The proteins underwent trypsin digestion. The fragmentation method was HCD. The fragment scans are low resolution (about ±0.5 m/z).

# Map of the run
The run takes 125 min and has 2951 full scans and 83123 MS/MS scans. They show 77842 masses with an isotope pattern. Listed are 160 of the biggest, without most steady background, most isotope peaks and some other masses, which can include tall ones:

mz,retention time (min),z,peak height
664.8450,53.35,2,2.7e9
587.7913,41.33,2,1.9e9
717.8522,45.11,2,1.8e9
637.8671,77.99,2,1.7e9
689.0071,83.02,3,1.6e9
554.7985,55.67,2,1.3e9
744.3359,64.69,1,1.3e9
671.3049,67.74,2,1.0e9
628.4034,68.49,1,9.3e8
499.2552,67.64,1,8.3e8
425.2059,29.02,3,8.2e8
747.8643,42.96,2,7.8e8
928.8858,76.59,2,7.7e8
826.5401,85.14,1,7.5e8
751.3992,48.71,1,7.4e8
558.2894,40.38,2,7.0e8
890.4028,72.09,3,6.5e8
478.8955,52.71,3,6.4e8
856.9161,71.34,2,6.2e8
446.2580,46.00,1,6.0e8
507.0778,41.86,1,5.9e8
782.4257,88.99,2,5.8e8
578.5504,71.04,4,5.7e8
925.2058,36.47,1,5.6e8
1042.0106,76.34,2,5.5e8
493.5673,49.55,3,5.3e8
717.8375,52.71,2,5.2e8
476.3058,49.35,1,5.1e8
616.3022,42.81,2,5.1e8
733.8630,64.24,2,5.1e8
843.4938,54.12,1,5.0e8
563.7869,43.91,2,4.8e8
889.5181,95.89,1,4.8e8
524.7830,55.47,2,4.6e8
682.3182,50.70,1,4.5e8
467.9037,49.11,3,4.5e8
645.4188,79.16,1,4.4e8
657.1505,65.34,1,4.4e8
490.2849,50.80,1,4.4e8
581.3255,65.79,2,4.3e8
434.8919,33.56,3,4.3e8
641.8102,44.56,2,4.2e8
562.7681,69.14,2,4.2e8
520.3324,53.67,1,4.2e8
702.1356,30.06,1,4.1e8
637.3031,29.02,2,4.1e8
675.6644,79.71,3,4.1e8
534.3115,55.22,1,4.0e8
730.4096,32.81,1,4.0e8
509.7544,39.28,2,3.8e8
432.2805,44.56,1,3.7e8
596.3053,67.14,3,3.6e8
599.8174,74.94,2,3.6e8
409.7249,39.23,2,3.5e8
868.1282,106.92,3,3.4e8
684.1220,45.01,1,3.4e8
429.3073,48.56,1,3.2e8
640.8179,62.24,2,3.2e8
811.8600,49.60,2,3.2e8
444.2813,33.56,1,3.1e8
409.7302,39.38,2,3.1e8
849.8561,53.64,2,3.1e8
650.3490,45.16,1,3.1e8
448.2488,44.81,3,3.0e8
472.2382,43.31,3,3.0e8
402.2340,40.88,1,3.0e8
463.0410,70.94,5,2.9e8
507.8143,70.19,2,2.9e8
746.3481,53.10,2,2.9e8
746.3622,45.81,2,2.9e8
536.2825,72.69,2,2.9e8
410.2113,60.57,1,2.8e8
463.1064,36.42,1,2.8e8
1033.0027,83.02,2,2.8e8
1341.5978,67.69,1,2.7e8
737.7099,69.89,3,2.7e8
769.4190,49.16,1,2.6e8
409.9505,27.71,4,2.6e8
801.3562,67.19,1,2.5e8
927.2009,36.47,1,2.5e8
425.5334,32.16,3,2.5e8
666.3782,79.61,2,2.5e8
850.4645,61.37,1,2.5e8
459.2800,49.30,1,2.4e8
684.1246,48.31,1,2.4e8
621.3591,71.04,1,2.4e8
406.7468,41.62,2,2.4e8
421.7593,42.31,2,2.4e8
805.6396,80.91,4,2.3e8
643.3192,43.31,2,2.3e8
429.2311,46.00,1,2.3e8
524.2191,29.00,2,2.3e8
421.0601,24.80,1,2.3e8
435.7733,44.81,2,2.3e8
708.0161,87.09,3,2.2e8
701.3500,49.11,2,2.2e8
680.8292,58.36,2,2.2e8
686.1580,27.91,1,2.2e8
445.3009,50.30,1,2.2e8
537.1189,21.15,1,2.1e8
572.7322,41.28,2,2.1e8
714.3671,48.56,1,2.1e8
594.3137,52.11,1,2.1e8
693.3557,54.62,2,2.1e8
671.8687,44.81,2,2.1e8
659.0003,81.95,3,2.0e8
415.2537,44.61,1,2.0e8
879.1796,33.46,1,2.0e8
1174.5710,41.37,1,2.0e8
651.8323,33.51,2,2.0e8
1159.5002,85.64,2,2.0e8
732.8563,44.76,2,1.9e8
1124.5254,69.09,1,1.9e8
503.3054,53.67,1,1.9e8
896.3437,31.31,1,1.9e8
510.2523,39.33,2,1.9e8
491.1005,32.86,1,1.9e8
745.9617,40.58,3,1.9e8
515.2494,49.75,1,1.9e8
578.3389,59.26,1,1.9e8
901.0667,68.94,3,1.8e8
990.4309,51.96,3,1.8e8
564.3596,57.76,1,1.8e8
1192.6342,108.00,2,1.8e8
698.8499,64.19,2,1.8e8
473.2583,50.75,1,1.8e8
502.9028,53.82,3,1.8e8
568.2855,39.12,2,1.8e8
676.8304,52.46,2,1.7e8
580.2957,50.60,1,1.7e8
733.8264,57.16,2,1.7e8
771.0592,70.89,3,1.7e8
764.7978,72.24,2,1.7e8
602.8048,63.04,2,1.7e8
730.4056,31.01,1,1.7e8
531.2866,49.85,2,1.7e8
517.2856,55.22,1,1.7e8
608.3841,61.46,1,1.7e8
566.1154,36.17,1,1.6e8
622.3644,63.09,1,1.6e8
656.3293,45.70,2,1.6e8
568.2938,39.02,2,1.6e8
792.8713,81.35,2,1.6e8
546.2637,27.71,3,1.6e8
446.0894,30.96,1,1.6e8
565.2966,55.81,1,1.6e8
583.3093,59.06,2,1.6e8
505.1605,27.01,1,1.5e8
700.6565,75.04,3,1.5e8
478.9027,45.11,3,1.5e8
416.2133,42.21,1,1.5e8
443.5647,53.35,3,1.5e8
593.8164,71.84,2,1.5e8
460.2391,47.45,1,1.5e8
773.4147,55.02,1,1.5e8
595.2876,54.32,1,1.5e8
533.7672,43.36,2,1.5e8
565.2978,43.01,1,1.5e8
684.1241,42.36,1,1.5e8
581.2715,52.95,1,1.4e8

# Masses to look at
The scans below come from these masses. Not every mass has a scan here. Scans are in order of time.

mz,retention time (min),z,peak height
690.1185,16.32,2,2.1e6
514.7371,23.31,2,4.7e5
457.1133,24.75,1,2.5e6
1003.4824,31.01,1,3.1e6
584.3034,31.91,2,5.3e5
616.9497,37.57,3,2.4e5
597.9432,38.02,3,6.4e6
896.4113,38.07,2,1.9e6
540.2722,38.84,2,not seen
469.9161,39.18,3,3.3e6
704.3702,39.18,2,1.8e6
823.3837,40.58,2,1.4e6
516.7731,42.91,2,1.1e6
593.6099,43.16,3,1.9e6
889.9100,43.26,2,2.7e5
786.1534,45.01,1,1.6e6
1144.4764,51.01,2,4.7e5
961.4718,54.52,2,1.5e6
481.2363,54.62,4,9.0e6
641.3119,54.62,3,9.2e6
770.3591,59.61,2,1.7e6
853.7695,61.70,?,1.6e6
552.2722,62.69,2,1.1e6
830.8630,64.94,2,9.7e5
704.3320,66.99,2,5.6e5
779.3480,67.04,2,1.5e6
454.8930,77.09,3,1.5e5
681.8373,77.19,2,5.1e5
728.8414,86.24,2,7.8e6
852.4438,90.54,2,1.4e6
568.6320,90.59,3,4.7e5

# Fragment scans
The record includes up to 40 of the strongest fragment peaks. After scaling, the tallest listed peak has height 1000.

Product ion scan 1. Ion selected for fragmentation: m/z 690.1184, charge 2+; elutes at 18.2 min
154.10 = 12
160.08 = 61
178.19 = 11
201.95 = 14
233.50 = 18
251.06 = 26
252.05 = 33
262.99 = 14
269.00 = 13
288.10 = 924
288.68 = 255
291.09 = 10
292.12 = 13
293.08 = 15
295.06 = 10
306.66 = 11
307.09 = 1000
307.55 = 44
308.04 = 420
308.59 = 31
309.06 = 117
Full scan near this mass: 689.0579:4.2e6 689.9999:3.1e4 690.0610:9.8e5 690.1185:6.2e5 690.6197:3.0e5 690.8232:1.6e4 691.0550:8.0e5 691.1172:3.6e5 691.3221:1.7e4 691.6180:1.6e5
Interpreted peaks: none made
Putative peptide: unassigned

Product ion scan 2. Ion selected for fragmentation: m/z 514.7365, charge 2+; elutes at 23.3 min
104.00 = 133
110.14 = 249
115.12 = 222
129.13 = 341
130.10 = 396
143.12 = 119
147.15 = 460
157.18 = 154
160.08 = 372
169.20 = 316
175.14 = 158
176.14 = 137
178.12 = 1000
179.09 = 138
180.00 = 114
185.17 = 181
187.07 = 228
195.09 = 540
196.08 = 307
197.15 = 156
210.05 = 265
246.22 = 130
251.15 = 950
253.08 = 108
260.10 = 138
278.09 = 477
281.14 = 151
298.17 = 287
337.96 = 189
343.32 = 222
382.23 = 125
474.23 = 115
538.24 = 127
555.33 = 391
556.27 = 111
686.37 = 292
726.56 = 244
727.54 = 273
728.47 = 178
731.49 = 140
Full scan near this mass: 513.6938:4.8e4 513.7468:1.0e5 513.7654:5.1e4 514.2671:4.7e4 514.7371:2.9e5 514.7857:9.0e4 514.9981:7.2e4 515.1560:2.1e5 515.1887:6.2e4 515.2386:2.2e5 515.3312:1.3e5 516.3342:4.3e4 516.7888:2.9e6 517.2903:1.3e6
Interpreted peaks: 147.15 y1 +K; 246.22 y2 +V; 343.32 y3 +P; 474.23 y4 +M; 731.49 y6 +EQ; 298.17 b2 +C(cam)H; 555.33 b4 +EQ; 686.37 b5 +M; 129.13 y1-H2O; 538.24 b4-NH3; 104.00 imm(M); 110.14 imm(H); 556.27 b4 13C
Putative peptide: C(cam)HEQMPVK
Estimated confidence: 0.99

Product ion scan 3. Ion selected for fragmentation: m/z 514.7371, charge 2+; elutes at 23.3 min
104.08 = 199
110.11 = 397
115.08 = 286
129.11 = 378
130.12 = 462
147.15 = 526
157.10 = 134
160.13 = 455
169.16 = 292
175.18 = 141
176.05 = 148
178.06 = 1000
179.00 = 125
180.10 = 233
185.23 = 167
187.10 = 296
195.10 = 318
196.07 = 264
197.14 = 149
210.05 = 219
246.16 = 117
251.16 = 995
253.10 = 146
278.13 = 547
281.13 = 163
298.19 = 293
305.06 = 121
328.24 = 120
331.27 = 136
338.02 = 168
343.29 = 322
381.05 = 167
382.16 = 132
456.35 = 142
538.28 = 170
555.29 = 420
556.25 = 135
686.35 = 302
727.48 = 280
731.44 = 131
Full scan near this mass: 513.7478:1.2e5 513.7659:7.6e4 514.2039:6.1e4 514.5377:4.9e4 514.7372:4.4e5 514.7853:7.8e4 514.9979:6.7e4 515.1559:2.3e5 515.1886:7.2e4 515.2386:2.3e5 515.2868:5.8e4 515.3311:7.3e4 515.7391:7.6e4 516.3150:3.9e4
The same precursor as scan 2 and at about the same time. Shared peaks include that scan's b2, b4, b5, y1, y2, y3 and y6.
Interpreted peaks: 147.15 y1 +K; 246.16 y2 +V; 343.29 y3 +P; 731.44 y6 +EQM; 298.19 b2 +C(cam)H; 555.29 b4 +EQ; 686.35 b5 +M; 129.11 y1-H2O; 130.12 y1-NH3; 456.35 y4-H2O; 538.28 b4-NH3; 104.08 imm(M); 110.11 imm(H); 556.25 b4 13C
Putative peptide: C(cam)HEQMPVK
Estimated confidence: 0.99

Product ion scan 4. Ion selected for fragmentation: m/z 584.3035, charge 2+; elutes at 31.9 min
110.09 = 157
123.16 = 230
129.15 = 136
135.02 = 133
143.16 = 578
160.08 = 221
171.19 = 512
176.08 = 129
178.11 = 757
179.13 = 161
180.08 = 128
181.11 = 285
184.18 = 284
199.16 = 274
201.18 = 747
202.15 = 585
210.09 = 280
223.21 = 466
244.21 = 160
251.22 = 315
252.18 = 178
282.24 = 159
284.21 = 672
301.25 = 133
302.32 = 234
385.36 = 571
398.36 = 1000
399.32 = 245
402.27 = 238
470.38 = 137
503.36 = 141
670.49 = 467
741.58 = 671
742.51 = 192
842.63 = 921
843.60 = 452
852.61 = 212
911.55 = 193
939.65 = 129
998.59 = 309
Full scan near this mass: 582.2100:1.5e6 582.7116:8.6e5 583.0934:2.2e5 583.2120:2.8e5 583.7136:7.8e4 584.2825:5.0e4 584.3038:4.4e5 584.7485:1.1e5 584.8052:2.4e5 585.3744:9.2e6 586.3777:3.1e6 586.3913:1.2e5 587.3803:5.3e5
Interpreted peaks: 244.21 y2 +PK; 301.25 y3 +G; 398.36 y4 +P; 670.49 y7 +SGQ; 741.58 y8 +A; 842.63 y9 +T; 939.65 y10 +P; 129.15 y1-H2O; 201.18 a2; 470.38 a5 or y10++; 742.51 y8 13C; 843.60 y9 13C
Putative peptide: DLPTASGQPGPK
Estimated confidence: 0.99

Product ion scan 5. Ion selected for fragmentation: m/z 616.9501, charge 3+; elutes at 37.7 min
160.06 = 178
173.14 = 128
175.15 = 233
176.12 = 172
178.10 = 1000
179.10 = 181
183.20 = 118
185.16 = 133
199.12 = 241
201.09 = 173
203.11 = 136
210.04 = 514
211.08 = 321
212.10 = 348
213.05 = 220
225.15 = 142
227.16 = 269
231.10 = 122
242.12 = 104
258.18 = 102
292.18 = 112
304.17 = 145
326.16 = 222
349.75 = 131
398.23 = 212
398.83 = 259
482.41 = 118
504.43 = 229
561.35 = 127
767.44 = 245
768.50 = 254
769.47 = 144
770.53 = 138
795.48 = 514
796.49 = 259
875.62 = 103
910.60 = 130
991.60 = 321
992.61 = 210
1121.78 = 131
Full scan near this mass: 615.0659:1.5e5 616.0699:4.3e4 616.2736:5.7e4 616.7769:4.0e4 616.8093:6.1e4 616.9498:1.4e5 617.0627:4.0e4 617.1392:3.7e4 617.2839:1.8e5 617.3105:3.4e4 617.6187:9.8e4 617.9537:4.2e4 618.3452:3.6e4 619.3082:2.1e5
Interpreted peaks: 175.15 y1 +R; 304.17 y2 +E; 349.75 y5++ +H(cam)AE; 795.48 y6 +P; 398.23 y6++; 212.10 b3 +GGP; 796.49 y6 13C
Putative peptide: GGPETEASPLDPH(cam)AEER
Estimated confidence: 0.25
Lower-ranked matches: GGPETEASPLDPHAE(cam)ER, 0.10
Too few site-determining ions to place the modification firmly.

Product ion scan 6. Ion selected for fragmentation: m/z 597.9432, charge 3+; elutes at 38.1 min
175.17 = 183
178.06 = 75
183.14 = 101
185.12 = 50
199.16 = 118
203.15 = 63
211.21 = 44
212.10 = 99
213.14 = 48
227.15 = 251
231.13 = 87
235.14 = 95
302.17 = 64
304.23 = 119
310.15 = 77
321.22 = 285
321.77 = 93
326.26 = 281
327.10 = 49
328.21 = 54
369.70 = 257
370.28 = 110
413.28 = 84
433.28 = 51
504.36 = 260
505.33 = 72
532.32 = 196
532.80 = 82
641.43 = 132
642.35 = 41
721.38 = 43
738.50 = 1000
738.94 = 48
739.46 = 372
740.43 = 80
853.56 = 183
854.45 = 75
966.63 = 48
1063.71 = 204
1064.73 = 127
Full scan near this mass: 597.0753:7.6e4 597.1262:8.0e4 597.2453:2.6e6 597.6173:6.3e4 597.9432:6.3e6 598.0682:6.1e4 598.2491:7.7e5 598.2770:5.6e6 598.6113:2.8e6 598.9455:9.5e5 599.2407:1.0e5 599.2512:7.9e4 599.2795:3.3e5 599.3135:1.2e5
Interpreted peaks: 175.17 y1 +R; 304.23 y2 +E; 433.28 y3 +E; 504.36 y4 +A; 641.43 y5 +H; 321.22 y5++; 738.50 y6 +P; 369.70 y6++; 853.56 y7 +D; 966.63 y8 +L; 1063.71 y9 +P; 532.32 y9++; 212.10 b3 +GGP; 721.38 y6-NH3; 505.33 y4 13C; 854.45 y7 13C; 1064.73 y9 13C
Putative peptide: GGPETEASPLDPHAEER
Estimated confidence: 0.99

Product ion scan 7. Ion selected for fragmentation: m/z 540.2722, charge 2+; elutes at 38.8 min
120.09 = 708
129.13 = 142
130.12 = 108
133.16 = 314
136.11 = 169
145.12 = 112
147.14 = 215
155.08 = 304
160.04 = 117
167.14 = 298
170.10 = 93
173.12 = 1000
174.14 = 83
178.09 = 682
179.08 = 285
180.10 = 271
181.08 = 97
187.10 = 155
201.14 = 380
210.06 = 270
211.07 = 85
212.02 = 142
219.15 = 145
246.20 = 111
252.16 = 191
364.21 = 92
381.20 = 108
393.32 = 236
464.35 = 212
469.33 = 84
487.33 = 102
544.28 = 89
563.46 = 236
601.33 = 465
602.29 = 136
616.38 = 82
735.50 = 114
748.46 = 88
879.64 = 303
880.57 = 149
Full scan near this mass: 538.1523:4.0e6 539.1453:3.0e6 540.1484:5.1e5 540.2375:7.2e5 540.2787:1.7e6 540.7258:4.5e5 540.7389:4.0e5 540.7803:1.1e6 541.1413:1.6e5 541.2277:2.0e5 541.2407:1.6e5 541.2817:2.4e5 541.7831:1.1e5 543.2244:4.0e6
Interpreted peaks: 147.14 y1 +K; 246.20 y2 +V; 393.32 y3 +F; 464.35 y4 +A; 563.46 y5 +V; 735.50 y7 +GD; 879.64 y9 +GS; 201.14 b2 +AE; 616.38 b7; 129.13 y1-H2O; 173.12 a2; 120.09 imm(F); 880.57 y9 13C
Putative peptide: AEGSGDVAFVK
Estimated confidence: 0.99

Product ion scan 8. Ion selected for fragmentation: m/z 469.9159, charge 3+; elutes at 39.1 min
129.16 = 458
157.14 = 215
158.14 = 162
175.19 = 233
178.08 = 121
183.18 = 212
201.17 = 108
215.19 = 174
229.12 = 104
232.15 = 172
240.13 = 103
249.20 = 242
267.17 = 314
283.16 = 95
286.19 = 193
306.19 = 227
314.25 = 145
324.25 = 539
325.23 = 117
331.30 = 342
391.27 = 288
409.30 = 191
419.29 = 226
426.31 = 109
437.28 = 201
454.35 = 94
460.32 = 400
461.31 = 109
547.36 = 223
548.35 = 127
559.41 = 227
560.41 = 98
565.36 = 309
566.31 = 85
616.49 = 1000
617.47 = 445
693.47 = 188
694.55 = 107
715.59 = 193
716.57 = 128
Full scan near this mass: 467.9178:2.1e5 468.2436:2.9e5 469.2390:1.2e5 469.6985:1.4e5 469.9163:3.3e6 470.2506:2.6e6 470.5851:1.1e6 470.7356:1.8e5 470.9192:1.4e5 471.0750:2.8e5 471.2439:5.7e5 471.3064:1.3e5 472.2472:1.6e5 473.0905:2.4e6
Interpreted peaks: 175.19 y1 +R; 232.15 y2 +G; 331.30 y3 +V; 460.32 y4 +E; 559.41 y5 +V; 616.49 y6 +G; 715.59 y7 +V; 267.17 b2 +EH; 324.25 b3 +G; 437.28 b4 +I; 565.36 b5 +Q; 693.47 b6 +Q; 157.14 y1-H2O; 215.19 y2-NH3; 314.25 y3-NH3; 249.20 b2-H2O; 306.19 b3-H2O; 419.29 b4-H2O; 547.36 b5-H2O; 409.30 a4; 461.31 y4 13C; 560.41 y5 13C; 566.31 b5 13C; 694.55 b6 13C
Putative peptide: EHGIQQVGVEVGR
Estimated confidence: 0.99

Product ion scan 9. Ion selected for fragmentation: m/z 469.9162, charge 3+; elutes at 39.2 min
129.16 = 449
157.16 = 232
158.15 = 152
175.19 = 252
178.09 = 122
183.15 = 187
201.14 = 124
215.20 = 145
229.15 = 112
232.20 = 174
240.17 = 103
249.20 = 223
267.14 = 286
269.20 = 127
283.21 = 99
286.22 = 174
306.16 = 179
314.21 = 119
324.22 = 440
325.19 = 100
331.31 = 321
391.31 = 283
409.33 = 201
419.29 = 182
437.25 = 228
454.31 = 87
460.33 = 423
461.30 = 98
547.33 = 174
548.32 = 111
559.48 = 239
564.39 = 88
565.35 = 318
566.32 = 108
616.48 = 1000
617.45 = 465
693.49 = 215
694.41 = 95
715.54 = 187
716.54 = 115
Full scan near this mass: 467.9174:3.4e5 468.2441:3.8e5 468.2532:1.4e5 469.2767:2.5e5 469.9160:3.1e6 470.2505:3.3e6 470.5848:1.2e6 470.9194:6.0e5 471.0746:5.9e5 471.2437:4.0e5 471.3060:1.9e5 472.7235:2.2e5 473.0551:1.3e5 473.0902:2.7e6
The same precursor as scan 8 and at about the same time. The peaks in common include scan 8's b6, y1, y2, y3, y4, y5, y6 and y7.
Interpreted peaks: 175.19 y1 +R; 232.20 y2 +G; 331.31 y3 +V; 460.33 y4 +E; 559.48 y5 +V; 616.48 y6 +G; 715.54 y7 +V; 267.14 b2 +EH; 324.22 b3 +G; 437.25 b4 +I; 565.35 b5 +Q; 283.21 b5++; 693.49 b6 +Q; 157.16 y1-H2O; 215.20 y2-NH3; 314.21 y3-NH3; 249.20 b2-H2O; 306.16 b3-H2O; 419.29 b4-H2O; 547.33 b5-H2O; 409.33 a4; 461.30 y4 13C; 566.32 b5 13C; 694.41 b6 13C
Putative peptide: EHGIQQVGVEVGR
Estimated confidence: 0.99

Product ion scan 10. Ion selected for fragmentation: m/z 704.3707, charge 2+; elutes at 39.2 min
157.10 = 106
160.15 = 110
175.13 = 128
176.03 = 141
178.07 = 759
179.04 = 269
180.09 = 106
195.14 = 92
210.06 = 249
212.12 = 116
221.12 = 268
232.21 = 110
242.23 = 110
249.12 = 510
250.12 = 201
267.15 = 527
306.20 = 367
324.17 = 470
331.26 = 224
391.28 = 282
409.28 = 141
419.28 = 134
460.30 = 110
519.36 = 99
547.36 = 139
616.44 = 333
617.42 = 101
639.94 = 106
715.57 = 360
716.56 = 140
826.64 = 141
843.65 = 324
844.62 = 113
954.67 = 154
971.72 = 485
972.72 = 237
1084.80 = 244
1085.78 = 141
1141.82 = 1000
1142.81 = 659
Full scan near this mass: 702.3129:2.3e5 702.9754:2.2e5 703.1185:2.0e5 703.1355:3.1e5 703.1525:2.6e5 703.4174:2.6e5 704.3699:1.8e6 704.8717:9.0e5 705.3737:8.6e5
Same neutral mass as scan 9, in a different charge state and at about the same time. The peaks in common include scan 9's b2, b3, y1, y2, y3, y4, y6 and y7.
Interpreted peaks: 175.13 y1 +R; 232.21 y2 +G; 331.26 y3 +V; 460.30 y4 +E; 616.44 y6 +GV; 715.57 y7 +V; 843.65 y8 +Q; 971.72 y9 +Q; 1084.80 y10 +I; 1141.82 y11 +G; 639.94 y12++ +H; 267.15 b2 +EH; 324.17 b3 +G; 826.64 y8-NH3; 954.67 y9-NH3; 249.12 b2-H2O; 306.20 b3-H2O; 419.28 b4-H2O; 547.36 b5-H2O; 409.28 a4; 617.42 y6 13C; 716.56 y7 13C; 844.62 y8 13C; 972.72 y9 13C; 1085.78 y10 13C; 1142.81 y11 13C
Putative peptide: EHGIQQVGVEVGR
Estimated confidence: 0.99

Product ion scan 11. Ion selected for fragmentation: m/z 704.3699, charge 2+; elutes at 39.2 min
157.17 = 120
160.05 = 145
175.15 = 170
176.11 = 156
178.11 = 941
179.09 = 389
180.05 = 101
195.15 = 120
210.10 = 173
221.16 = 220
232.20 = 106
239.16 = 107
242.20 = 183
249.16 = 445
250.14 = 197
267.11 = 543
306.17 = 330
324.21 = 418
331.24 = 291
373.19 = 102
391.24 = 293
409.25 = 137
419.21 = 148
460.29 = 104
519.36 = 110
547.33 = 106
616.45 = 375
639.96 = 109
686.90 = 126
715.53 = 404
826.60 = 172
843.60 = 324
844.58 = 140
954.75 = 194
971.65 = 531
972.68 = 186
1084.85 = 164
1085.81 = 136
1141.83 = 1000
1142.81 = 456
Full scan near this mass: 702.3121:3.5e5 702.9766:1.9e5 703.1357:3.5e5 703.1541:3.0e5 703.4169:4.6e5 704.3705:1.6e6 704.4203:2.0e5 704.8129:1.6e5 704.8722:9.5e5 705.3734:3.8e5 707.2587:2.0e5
The same neutral mass as scan 8, at another charge and at about the same time. Recurring here: scan 8's b2, b3, y1, y2, y3, y4, y6 and y7.
Interpreted peaks: 175.15 y1 +R; 232.20 y2 +G; 331.24 y3 +V; 460.29 y4 +E; 616.45 y6 +GV; 715.53 y7 +V; 843.60 y8 +Q; 971.65 y9 +Q; 1084.85 y10 +I; 1141.83 y11 +G; 639.96 y12++ +H; 267.11 b2 +EH; 324.21 b3 +G; 157.17 y1-H2O; 826.60 y8-NH3; 249.16 b2-H2O; 306.17 b3-H2O; 419.21 b4-H2O; 547.33 b5-H2O; 239.16 a2; 409.25 a4; 844.58 y8 13C; 972.68 y9 13C; 1085.81 y10 13C; 1142.81 y11 13C
Putative peptide: EHGIQQVGVEVGR
Estimated confidence: 0.99

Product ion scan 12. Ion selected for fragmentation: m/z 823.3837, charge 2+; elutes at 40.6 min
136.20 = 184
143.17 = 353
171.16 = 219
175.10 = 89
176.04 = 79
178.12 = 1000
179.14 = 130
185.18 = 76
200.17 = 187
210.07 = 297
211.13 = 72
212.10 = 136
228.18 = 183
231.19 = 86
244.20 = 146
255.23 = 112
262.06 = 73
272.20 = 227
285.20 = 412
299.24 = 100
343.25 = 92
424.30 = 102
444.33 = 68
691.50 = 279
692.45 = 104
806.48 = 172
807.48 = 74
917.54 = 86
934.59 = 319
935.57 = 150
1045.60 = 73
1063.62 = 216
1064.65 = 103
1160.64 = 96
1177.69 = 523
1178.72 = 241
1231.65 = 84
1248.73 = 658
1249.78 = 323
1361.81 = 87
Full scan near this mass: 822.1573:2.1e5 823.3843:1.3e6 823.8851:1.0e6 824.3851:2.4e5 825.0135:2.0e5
Interpreted peaks: 175.10 y1 +R; 272.20 y2 +P; 343.25 y3 +A; 444.33 y4 +T; 691.50 y6 +SC(cam); 806.48 y7 +D; 934.59 y8 +Q; 1063.62 y9 +E; 1177.69 y10 +N; 1248.73 y11 +A; 1361.81 y12 +L; 171.16 b2 +GI; 285.20 b3 +N; 255.23 y2-NH3; 917.54 y8-NH3; 1045.60 y9-H2O; 1160.64 y10-NH3; 1231.65 y11-NH3; 143.17 a2; 692.45 y6 13C; 807.48 y7 13C; 935.57 y8 13C; 1064.65 y9 13C; 1178.72 y10 13C; 1249.78 y11 13C
Putative peptide: GINLANEQDSC(cam)TAPR
Estimated confidence: 0.99

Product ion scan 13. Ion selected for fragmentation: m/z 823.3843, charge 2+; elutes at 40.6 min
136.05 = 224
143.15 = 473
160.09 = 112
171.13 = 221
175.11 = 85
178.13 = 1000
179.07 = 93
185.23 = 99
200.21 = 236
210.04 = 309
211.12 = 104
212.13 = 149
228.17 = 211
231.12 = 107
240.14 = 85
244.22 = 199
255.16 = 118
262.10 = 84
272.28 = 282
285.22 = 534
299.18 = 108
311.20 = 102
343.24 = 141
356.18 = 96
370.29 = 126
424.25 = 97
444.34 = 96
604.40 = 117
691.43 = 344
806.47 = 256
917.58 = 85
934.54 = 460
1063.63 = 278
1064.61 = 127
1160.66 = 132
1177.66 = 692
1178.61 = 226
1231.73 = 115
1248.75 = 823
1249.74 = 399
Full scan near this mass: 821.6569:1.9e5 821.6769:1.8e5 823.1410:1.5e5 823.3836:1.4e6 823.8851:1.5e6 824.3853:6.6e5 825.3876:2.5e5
Same precursor as scan 12 and at about the same time. Recurring here: scan 12's y3, y4, y6, y7, y8, y9, y10 and y11.
Interpreted peaks: 175.11 y1 +R; 272.28 y2 +P; 343.24 y3 +A; 444.34 y4 +T; 604.40 y5 +C(cam); 691.43 y6 +S; 806.47 y7 +D; 934.54 y8 +Q; 1063.63 y9 +E; 1177.66 y10 +N; 1248.75 y11 +A; 171.13 b2 +GI; 285.22 b3 +N; 255.16 y2-NH3; 917.58 y8-NH3; 1160.66 y10-NH3; 143.15 a2; 370.29 a4; 1064.61 y9 13C; 1178.61 y10 13C; 1249.74 y11 13C
Putative peptide: GINLANEQDSC(cam)TAPR
Estimated confidence: 0.99

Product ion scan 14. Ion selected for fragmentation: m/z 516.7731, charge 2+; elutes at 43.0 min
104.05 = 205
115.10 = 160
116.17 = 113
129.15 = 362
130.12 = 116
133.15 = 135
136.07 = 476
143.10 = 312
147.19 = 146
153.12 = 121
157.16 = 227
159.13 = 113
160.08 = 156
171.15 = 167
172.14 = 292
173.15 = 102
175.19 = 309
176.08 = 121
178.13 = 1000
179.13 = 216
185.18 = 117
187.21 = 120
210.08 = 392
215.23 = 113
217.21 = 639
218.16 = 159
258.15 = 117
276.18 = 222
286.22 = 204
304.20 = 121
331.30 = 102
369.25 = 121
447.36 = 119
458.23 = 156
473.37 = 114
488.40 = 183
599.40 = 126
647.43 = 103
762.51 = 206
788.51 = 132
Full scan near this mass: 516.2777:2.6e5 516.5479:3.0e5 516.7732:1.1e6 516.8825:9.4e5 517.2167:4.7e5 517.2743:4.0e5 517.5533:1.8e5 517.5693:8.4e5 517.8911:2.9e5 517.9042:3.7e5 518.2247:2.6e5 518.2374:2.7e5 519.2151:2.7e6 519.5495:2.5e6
Interpreted peaks: 147.19 y1 +K; 331.30 y3 +IA; 473.37 y5 +AA; 788.51 y8 +EAD; 129.15 y1-H2O; 217.21 a2
Putative peptide: MLEADAAIAK
Estimated confidence: 0.90

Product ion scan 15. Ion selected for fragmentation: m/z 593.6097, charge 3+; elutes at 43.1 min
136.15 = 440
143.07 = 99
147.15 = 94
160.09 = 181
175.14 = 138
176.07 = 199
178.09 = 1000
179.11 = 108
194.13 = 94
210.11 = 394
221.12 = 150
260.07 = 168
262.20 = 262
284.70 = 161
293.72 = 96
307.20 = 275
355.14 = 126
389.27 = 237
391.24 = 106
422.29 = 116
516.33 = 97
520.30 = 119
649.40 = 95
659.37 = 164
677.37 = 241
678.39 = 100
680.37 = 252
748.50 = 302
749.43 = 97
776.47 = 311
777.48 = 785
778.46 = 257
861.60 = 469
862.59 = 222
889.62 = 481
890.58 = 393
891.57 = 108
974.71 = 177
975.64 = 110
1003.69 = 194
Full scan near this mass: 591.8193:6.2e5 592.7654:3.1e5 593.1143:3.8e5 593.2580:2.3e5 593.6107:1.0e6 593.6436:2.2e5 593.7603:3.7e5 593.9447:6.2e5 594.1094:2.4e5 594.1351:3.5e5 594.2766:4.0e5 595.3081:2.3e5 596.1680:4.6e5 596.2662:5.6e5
Interpreted peaks: 175.14 y1 +R; 262.20 y2 +S; 391.24 y3 +E; 520.30 y4 +E; 680.37 y5 +C(cam); 777.48 y6 +P; 1003.69 y8 +LL; 677.37 b6; 776.47 b7 +V; 889.62 b8 +L; 659.37 b6-H2O; 649.40 a6; 678.39 b6 13C; 778.46 y6 13C
Putative peptide: RGESC(cam)SVLLPC(cam)EESR
Estimated confidence: 0.99

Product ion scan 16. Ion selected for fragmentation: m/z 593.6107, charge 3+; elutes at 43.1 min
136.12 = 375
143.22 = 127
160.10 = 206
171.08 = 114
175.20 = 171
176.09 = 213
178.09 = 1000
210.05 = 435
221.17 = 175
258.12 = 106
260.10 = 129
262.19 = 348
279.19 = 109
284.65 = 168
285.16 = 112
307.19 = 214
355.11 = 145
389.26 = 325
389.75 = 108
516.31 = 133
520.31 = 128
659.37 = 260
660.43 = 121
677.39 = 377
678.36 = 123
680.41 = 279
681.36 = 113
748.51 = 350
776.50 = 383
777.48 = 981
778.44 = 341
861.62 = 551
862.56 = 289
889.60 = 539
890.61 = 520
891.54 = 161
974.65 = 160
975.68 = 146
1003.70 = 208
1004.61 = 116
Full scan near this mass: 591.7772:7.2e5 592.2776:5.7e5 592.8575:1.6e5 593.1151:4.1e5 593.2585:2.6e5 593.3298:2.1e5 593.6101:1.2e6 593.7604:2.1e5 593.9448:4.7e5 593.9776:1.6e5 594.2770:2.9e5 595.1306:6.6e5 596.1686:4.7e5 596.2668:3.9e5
The same precursor as scan 15 and at about the same time. Recurring here: that scan's b7, b8, y1, y2, y4, y5, y6 and y8.
Interpreted peaks: 175.20 y1 +R; 262.19 y2 +S; 520.31 y4 +EE; 680.41 y5 +C(cam); 777.48 y6 +P; 1003.70 y8 +LL; 677.39 b6; 776.50 b7 +V; 889.60 b8 +L; 659.37 b6-H2O; 678.36 b6 13C; 681.36 y5 13C; 778.44 y6 13C; 1004.61 y8 13C
Putative peptide: RGESC(cam)SVLLPC(cam)EESR
Estimated confidence: 0.99

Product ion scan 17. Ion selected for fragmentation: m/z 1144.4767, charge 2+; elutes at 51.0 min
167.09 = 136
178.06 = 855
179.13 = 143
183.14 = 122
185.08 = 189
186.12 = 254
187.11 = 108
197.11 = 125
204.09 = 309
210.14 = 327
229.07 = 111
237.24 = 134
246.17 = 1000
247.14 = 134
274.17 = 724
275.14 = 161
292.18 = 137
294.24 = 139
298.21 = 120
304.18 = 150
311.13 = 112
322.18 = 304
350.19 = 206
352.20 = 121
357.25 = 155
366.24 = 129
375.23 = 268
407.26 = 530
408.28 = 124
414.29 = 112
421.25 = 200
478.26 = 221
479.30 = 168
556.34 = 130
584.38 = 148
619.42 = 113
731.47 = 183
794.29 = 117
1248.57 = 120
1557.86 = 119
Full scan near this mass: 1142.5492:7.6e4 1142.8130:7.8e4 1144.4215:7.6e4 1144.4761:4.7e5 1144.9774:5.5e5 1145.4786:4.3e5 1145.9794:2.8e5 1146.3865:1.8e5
Interpreted peaks: 311.13 y2 +YE; 731.47 y6; 274.17 b2 +C(cam)L; 375.23 b3 +T; 1557.86 b13; 357.25 b3-H2O; 246.17 a2
Putative peptide: C(cam)LTTDEYDGHTTYPSHVYE
Estimated confidence: 0.60

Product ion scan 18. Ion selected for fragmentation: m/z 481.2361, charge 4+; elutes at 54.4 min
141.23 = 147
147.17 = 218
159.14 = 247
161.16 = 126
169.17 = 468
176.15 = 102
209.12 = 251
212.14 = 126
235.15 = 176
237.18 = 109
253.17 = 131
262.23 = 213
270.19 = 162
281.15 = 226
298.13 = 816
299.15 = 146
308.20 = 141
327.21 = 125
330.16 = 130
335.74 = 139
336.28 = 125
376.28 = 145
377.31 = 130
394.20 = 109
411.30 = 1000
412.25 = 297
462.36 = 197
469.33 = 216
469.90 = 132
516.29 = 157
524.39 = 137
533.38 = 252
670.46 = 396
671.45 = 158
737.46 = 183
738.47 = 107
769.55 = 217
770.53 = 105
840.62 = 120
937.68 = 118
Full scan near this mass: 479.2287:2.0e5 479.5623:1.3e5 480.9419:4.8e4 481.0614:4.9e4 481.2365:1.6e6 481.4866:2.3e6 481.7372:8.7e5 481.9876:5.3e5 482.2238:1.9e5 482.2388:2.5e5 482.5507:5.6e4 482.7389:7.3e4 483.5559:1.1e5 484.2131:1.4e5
Interpreted peaks: 147.17 y1 +K; 262.23 y2 +D; 462.36 y4 +SL; 533.38 y5 +A; 670.46 y6 +H; 335.74 y6++; 769.55 y7 +V; 840.62 y8 +A; 937.68 y9 +P; 469.33 y9++; 298.13 b2 +C(cam)H; 411.30 b3 +L; 737.46 b6 +PND; 270.19 a2; 281.15 y8+++ or b2-NH3; 412.25 b3 13C; 671.45 y6 13C; 738.47 b6 13C; 770.53 y7 13C
Putative peptide: C(cam)HLPNDFTPAVHASLDK
Estimated confidence: 0.99

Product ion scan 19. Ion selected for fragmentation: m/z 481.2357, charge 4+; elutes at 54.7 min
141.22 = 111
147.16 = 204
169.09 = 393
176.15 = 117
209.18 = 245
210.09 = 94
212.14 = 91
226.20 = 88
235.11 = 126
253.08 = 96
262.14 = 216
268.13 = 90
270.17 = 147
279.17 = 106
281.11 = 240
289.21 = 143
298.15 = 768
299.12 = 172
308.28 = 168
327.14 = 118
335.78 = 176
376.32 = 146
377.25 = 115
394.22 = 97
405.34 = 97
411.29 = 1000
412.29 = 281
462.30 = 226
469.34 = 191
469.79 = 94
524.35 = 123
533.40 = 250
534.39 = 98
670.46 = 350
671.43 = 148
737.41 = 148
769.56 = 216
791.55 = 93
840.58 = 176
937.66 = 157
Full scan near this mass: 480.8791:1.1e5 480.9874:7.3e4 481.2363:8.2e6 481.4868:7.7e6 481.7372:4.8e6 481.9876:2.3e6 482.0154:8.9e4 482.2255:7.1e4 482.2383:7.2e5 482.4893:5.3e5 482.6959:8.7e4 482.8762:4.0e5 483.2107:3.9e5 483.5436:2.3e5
Same precursor as scan 18 and at about the same time. The peaks in common include scan 18's y4, y5, y6, y6++, y7, y8, y9 and y9++.
Interpreted peaks: 147.16 y1 +K; 262.14 y2 +D; 462.30 y4 +SL; 533.40 y5 +A; 670.46 y6 +H; 335.78 y6++; 769.56 y7 +V; 840.58 y8 +A; 937.66 y9 +P; 469.34 y9++; 298.15 b2 +C(cam)H; 411.29 b3 +L; 737.41 b6 +PND; 270.17 a2; 412.29 b3 13C; 534.39 y5 13C; 671.43 y6 13C
Putative peptide: C(cam)HLPNDFTPAVHASLDK
Estimated confidence: 0.99

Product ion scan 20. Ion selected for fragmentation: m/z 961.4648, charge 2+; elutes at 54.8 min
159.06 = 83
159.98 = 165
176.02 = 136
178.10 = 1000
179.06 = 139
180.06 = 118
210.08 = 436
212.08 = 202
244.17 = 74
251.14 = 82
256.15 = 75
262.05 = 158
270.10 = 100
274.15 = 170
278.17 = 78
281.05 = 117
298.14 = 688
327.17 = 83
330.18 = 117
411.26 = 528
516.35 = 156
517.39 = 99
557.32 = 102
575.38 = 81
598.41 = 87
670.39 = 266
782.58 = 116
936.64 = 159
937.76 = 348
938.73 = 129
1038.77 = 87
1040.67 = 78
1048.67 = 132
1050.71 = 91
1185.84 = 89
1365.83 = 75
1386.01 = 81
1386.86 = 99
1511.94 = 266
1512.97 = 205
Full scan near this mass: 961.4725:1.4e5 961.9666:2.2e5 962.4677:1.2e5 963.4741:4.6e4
The same neutral mass as scan 18, at another charge and at about the same time. The peaks in common include that scan's b2, b3, y2, y6 and y9.
Interpreted peaks: 262.05 y2 +DK; 670.39 y6; 937.76 y9 +PAV; 1038.77 y10 +T; 1185.84 y11 +F; 1511.94 y14 +PND; 298.14 b2 +C(cam)H; 411.26 b3 +L; 244.17 y2-H2O; 516.35 y5-NH3; 270.10 a2; 938.73 y9 13C; 1512.97 y14 13C
Putative peptide: C(cam)HLPNDFTPAVHASLDK
Estimated confidence: 0.90

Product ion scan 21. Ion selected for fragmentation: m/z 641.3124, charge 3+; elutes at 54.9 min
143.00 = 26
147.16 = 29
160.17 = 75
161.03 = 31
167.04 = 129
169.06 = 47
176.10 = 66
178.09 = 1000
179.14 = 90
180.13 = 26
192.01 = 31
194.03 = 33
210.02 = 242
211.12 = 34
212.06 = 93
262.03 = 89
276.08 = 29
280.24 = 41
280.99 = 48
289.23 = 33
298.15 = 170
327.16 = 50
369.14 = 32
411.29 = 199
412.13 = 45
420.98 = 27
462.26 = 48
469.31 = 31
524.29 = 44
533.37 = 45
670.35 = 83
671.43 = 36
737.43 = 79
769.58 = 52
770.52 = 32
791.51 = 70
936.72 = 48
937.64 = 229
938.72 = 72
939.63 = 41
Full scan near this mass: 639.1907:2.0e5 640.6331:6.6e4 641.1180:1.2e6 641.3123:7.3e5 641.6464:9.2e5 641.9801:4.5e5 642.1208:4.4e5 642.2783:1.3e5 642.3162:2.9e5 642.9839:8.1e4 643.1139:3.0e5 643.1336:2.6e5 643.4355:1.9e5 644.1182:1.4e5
Same neutral mass as scan 18, in a different charge state. Shared peaks include scan 18's y1, y2, y4, y5, y6, y7, y9 and y9++.
Interpreted peaks: 147.16 y1 +K; 262.03 y2 +D; 462.26 y4 +SL; 533.37 y5 +A; 670.35 y6 +H; 769.58 y7 +V; 420.98 y8++ +A; 937.64 y9 +P; 469.31 y9++; 298.15 b2 +C(cam)H; 411.29 b3 +L; 737.43 b6 +PND; 280.24 b2-H2O; 412.13 b3 13C; 671.43 y6 13C; 770.52 y7 13C; 938.72 y9 13C
Putative peptide: C(cam)HLPNDFTPAVHASLDK
Estimated confidence: 0.99

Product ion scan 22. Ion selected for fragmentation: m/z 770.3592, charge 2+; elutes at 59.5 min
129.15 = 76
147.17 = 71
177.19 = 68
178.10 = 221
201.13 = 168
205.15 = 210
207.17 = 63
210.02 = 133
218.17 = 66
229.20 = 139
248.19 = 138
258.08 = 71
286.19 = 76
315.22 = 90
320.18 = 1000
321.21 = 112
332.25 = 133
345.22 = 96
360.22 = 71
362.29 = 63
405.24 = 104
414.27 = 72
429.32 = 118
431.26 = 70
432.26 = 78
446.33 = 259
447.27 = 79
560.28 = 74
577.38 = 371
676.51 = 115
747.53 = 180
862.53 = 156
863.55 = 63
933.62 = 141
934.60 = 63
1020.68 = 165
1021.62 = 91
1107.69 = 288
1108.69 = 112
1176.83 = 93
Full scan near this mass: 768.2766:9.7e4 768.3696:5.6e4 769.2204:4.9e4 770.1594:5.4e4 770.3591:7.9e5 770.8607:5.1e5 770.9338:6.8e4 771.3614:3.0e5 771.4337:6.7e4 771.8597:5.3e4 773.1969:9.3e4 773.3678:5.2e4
Interpreted peaks: 147.17 y1 +K; 218.17 y2 +A; 332.25 y3 +N; 446.33 y4 +N; 577.38 y5 +M; 676.51 y6 +V; 747.53 y7 +A; 862.53 y8 +D; 933.62 y9 +A; 1020.68 y10 +S; 1107.69 y11 +S; 205.15 b2 +FG; 320.18 b3 +D; 129.15 y1-H2O; 201.13 y2-NH3; 315.22 y3-NH3; 429.32 y4-NH3; 560.28 y5-NH3; 177.19 a2; 405.24 a4; 447.27 y4 13C; 863.55 y8 13C; 934.60 y9 13C; 1021.62 y10 13C; 1108.69 y11 13C
Putative peptide: FGDLSSADAVMNNAK
Estimated confidence: 0.99

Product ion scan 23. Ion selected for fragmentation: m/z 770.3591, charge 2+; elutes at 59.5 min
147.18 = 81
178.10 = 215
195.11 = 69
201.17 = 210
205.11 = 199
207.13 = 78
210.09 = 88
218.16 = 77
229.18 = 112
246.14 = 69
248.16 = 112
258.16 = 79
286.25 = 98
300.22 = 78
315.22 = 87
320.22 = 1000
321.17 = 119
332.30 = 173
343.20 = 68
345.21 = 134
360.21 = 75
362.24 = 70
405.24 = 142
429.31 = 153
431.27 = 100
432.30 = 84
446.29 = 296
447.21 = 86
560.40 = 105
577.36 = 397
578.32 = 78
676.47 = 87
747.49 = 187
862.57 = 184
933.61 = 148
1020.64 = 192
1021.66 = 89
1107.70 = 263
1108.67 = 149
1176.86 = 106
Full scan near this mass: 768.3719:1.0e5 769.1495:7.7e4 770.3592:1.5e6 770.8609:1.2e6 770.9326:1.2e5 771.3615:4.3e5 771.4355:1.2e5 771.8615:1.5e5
Same precursor as scan 22 and at about the same time. The peaks in common include that scan's y4, y5, y6, y7, y8, y9, y10 and y11.
Interpreted peaks: 147.18 y1 +K; 218.16 y2 +A; 332.30 y3 +N; 446.29 y4 +N; 577.36 y5 +M; 676.47 y6 +V; 747.49 y7 +A; 862.57 y8 +D; 933.61 y9 +A; 1020.64 y10 +S; 1107.70 y11 +S; 205.11 b2 +FG; 320.22 b3 +D; 201.17 y2-NH3; 315.22 y3-NH3; 429.31 y4-NH3; 560.40 y5-NH3; 405.24 a4; 447.21 y4 13C; 578.32 y5 13C; 1021.66 y10 13C; 1108.67 y11 13C
Putative peptide: FGDLSSADAVMNNAK
Estimated confidence: 0.99

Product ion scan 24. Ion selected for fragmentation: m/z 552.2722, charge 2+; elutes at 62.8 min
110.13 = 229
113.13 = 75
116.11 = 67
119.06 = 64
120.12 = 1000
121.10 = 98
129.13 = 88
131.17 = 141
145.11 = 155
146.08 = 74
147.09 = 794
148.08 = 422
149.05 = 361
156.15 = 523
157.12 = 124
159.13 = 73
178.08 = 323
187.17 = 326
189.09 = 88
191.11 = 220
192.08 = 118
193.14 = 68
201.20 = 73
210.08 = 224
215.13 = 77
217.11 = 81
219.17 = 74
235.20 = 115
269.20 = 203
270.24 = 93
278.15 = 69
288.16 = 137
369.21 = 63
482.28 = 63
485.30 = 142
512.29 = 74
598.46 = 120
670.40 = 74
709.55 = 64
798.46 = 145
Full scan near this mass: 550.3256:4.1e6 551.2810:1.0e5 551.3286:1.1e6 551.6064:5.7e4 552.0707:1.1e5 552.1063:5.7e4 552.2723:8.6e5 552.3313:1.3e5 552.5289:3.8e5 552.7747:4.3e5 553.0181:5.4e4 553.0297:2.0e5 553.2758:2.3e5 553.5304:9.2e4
Interpreted peaks: 156.15 y1 +H; 269.20 y2 +L; 485.30 y4 +SE; 598.46 y5 +L; 798.46 y7 +AE; 159.13 b2 +GT; 709.55 y6-H2O; 288.16 b3-H2O; 131.17 a2; 278.15 a3; 110.13 imm(H); 120.12 imm(F)
Putative peptide: GTFAELSELH
Estimated confidence: 0.99

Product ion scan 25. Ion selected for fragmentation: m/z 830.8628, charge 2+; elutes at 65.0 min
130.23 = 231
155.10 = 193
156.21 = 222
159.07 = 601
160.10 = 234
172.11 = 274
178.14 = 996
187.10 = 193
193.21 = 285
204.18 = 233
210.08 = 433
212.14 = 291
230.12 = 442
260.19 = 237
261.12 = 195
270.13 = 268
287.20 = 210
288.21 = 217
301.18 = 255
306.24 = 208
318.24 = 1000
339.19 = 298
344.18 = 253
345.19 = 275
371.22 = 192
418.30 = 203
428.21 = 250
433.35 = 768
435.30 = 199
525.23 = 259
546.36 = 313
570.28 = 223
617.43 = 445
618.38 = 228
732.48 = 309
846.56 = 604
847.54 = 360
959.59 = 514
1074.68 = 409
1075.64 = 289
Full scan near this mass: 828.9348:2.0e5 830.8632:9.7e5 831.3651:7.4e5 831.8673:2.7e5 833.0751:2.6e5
Interpreted peaks: 204.18 y2 +GK; 318.24 y4 +GG; 433.35 y5 +D; 546.36 y6 +L; 617.43 y7 +A; 732.48 y8 +D; 846.56 y9 +N; 959.59 y10 +L; 1074.68 y11 +D; 172.11 b2 +GN; 287.20 b3 +D; 130.23 y1-NH3; 301.18 y4-NH3; 155.10 b2-NH3; 270.13 b3-NH3; 570.28 b5-NH3; 159.07 imm(W); 618.38 y7 13C; 847.54 y9 13C; 1075.64 y11 13C
Putative peptide: GNDNWDLNDALDGGGK
Estimated confidence: 0.99

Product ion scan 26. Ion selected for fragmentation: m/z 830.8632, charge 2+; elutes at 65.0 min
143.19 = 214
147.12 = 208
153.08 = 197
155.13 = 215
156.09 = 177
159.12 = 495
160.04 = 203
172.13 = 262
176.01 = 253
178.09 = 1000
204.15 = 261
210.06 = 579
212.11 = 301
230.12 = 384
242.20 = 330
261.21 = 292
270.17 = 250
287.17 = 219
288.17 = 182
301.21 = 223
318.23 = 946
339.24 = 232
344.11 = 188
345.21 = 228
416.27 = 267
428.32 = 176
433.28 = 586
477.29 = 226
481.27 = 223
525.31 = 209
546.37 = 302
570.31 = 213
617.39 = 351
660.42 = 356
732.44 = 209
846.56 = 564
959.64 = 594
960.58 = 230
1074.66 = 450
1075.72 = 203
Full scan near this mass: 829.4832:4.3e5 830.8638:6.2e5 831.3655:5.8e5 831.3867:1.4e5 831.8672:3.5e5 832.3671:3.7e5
Same precursor as scan 25 and at about the same time. Recurring here: that scan's y4, y5, y6, y7, y8, y9, y10 and y11.
Interpreted peaks: 147.12 y1 +K; 204.15 y2 +G; 261.21 y3 +G; 318.23 y4 +G; 433.28 y5 +D; 546.37 y6 +L; 617.39 y7 +A; 732.44 y8 +D; 846.56 y9 +N; 959.64 y10 +L; 1074.66 y11 +D; 172.13 b2 +GN; 287.17 b3 +D; 301.21 y4-NH3; 416.27 y5-NH3; 155.13 b2-NH3; 270.17 b3-NH3; 570.31 b5-NH3; 159.12 imm(W); 960.58 y10 13C; 1075.72 y11 13C
Putative peptide: GNDNWDLNDALDGGGK
Estimated confidence: 0.99

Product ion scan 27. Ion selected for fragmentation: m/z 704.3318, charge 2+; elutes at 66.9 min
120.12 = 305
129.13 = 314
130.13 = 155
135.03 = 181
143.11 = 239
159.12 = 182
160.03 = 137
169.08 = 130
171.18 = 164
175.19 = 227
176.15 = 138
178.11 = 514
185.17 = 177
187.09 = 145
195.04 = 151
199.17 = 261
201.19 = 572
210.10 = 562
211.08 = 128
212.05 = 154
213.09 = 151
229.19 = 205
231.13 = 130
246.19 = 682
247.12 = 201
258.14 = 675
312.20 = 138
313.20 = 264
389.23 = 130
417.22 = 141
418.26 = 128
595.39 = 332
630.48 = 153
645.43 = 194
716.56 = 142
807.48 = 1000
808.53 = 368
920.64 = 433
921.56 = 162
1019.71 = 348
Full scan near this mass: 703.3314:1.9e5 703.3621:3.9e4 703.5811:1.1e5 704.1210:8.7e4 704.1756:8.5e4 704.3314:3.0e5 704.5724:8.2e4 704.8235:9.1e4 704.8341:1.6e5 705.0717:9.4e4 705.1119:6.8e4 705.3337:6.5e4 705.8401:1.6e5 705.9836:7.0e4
Interpreted peaks: 175.19 y1 +R; 246.19 y2 +A; 595.39 y5 +SFD; 807.48 y7 +PD; 920.64 y8 +L; 1019.71 y9 +V; 143.11 b2 +AA; 258.14 b3 +D; 389.23 b4 +M; 229.19 y2-NH3; 120.12 imm(F); 808.53 y7 13C; 921.56 y8 13C
Putative peptide: AADMVLPDSFDAR
Estimated confidence: 0.99

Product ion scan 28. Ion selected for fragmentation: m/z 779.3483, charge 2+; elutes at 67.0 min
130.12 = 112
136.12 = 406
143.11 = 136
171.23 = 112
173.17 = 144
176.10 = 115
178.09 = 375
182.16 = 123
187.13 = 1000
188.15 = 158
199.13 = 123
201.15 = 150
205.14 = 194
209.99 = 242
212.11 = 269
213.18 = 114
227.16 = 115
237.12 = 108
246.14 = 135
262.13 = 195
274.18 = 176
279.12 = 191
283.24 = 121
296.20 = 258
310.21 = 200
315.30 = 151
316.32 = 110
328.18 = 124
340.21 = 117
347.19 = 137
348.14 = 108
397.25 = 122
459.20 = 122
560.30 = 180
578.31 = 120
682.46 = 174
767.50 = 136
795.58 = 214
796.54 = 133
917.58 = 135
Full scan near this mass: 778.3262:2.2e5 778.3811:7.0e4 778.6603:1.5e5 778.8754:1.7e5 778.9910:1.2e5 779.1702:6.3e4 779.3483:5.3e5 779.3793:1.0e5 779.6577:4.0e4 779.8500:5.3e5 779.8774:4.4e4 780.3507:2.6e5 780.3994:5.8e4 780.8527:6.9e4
Interpreted peaks: 182.16 y1 +Y; 296.20 y2 +N; 199.13 b2 +TP; 328.18 b3 +E; 578.31 b5 +SY; 917.58 b9; 279.12 y2-NH3; 310.21 b3-H2O; 397.25 b4-H2O; 560.30 b5-H2O; 171.23 a2; 136.12 imm(Y)
Putative peptide: TPESYPNAGLTMNY
Estimated confidence: 0.90

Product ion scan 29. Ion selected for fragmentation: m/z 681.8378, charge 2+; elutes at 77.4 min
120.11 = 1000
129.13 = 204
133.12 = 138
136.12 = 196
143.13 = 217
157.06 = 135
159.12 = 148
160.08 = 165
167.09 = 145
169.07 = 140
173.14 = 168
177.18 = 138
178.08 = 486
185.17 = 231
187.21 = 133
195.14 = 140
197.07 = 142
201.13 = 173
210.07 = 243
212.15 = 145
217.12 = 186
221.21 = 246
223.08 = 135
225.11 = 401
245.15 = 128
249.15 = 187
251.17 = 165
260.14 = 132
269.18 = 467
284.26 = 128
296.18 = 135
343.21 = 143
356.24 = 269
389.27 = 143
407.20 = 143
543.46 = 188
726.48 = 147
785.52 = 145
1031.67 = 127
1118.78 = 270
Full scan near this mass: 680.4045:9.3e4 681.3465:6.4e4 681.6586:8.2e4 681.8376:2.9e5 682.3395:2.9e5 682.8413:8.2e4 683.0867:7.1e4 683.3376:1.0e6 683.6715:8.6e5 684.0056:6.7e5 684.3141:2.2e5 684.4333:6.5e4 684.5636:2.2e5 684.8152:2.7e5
Interpreted peaks: 269.18 y2 +HL; 356.24 y3 +S; 726.48 y6 +EQI; 1031.67 y9 +GTF; 1118.78 y10 +S; 245.15 b2 +FP; 389.27 b4 +SG; 251.17 y2-H2O; 217.12 a2
Putative peptide: FPSGTFEQISHL
Estimated confidence: 0.99

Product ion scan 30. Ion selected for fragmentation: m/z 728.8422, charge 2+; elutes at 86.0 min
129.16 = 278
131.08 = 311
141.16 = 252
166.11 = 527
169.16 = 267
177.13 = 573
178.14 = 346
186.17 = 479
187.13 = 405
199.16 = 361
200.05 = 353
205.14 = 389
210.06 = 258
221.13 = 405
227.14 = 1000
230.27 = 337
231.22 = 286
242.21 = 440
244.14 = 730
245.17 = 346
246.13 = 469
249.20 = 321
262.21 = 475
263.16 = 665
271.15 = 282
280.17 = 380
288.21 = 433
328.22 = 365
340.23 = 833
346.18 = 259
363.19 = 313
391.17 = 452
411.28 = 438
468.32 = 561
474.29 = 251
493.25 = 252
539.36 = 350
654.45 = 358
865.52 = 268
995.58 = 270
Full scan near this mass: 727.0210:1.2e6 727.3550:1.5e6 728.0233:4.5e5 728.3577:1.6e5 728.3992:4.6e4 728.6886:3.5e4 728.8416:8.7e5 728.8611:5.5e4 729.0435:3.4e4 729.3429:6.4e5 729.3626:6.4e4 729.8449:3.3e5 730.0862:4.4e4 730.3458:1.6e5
Interpreted peaks: 166.11 y1 +F; 280.17 y2 +N; 205.14 b2 +FG; 262.21 b3 +G; 391.17 b4 +E; 865.52 b8; 244.14 b3-H2O; 177.13 a2; 363.19 a4
Putative peptide: FGGEFTPELQANF
Estimated confidence: 0.99

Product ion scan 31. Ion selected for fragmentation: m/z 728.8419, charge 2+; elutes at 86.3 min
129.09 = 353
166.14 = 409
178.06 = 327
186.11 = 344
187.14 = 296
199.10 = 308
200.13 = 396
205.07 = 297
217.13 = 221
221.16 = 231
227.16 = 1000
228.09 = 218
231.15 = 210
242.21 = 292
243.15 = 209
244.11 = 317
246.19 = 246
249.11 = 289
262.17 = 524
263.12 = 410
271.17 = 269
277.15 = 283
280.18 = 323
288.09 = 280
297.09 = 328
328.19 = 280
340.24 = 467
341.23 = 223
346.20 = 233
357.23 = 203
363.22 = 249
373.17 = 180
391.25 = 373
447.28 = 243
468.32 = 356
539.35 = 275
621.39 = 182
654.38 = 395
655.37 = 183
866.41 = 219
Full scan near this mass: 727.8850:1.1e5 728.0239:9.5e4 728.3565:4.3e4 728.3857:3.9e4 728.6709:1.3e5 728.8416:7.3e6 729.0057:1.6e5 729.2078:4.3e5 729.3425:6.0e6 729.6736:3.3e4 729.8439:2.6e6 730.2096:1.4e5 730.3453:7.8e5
The same precursor as scan 30 and at about the same time. Shared peaks include scan 30's b2, b3, b4, y1 and y2.
Interpreted peaks: 166.14 y1 +F; 280.18 y2 +N; 205.07 b2 +FG; 262.17 b3 +G; 391.25 b4 +E; 244.11 b3-H2O; 373.17 b4-H2O; 621.39 b6-H2O; 363.22 a4
Putative peptide: FGGEFTPELQANF
Estimated confidence: 0.80

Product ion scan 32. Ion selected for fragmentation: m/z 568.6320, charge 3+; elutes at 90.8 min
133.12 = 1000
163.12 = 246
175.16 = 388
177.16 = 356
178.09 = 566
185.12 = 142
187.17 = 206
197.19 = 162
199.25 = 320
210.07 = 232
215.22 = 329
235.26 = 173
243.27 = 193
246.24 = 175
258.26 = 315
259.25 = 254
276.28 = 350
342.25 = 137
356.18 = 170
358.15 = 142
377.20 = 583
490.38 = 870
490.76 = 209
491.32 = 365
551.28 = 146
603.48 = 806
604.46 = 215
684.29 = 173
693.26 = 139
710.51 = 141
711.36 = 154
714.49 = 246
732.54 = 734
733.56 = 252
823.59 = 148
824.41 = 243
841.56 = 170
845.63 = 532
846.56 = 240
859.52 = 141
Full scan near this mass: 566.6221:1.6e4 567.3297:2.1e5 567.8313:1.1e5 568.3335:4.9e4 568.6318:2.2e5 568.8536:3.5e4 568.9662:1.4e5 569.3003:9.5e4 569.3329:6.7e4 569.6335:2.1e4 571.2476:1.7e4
Interpreted peaks: 175.16 y1 +R; 276.28 y2 +T; 377.20 y3 +T; 490.38 y4 +L; 603.48 y5 +I; 732.54 y6 +E; 845.63 y7 +I; 824.41 y15++; 859.52 b9; 551.28 b11++ +IE; 258.26 y2-H2O; 714.49 y6-H2O; 604.46 y5 13C; 733.56 y6 13C; 846.56 y7 13C
Putative peptide: GTGTNEDALIEILTTR
Estimated confidence: 0.99

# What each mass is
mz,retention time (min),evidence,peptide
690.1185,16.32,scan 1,unknown
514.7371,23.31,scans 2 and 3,C(cam)HEQMPVK
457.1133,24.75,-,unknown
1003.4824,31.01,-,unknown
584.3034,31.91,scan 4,DLPTASGQPGPK
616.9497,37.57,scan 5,GGPETEASPLDPH(cam)AEER (only a guess)
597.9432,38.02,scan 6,GGPETEASPLDPHAEER
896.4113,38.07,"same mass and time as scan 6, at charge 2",GGPETEASPLDPHAEER
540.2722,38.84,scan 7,AEGSGDVAFVK
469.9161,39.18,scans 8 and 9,EHGIQQVGVEVGR
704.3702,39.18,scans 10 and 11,EHGIQQVGVEVGR
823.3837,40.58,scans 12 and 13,GINLANEQDSC(cam)TAPR
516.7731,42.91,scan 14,MLEADAAIAK
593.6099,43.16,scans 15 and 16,RGESC(cam)SVLLPC(cam)EESR
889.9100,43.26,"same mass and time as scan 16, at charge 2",RGESC(cam)SVLLPC(cam)EESR
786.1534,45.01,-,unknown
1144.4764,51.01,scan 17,C(cam)LTTDEYDGHTTYPSHVYE (uncertain)
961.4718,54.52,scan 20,C(cam)HLPNDFTPAVHASLDK
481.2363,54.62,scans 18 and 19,C(cam)HLPNDFTPAVHASLDK
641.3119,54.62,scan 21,C(cam)HLPNDFTPAVHASLDK
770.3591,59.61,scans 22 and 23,FGDLSSADAVMNNAK
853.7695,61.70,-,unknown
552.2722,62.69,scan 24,GTFAELSELH
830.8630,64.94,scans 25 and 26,GNDNWDLNDALDGGGK
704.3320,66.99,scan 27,AADMVLPDSFDAR
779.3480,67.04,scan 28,TPESYPNAGLTMNY
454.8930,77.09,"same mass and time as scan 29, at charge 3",FPSGTFEQISHL
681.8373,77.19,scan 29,FPSGTFEQISHL
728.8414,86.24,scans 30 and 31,FGGEFTPELQANF
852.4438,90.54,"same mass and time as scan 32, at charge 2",GTGTNEDALIEILTTR
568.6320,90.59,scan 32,GTGTNEDALIEILTTR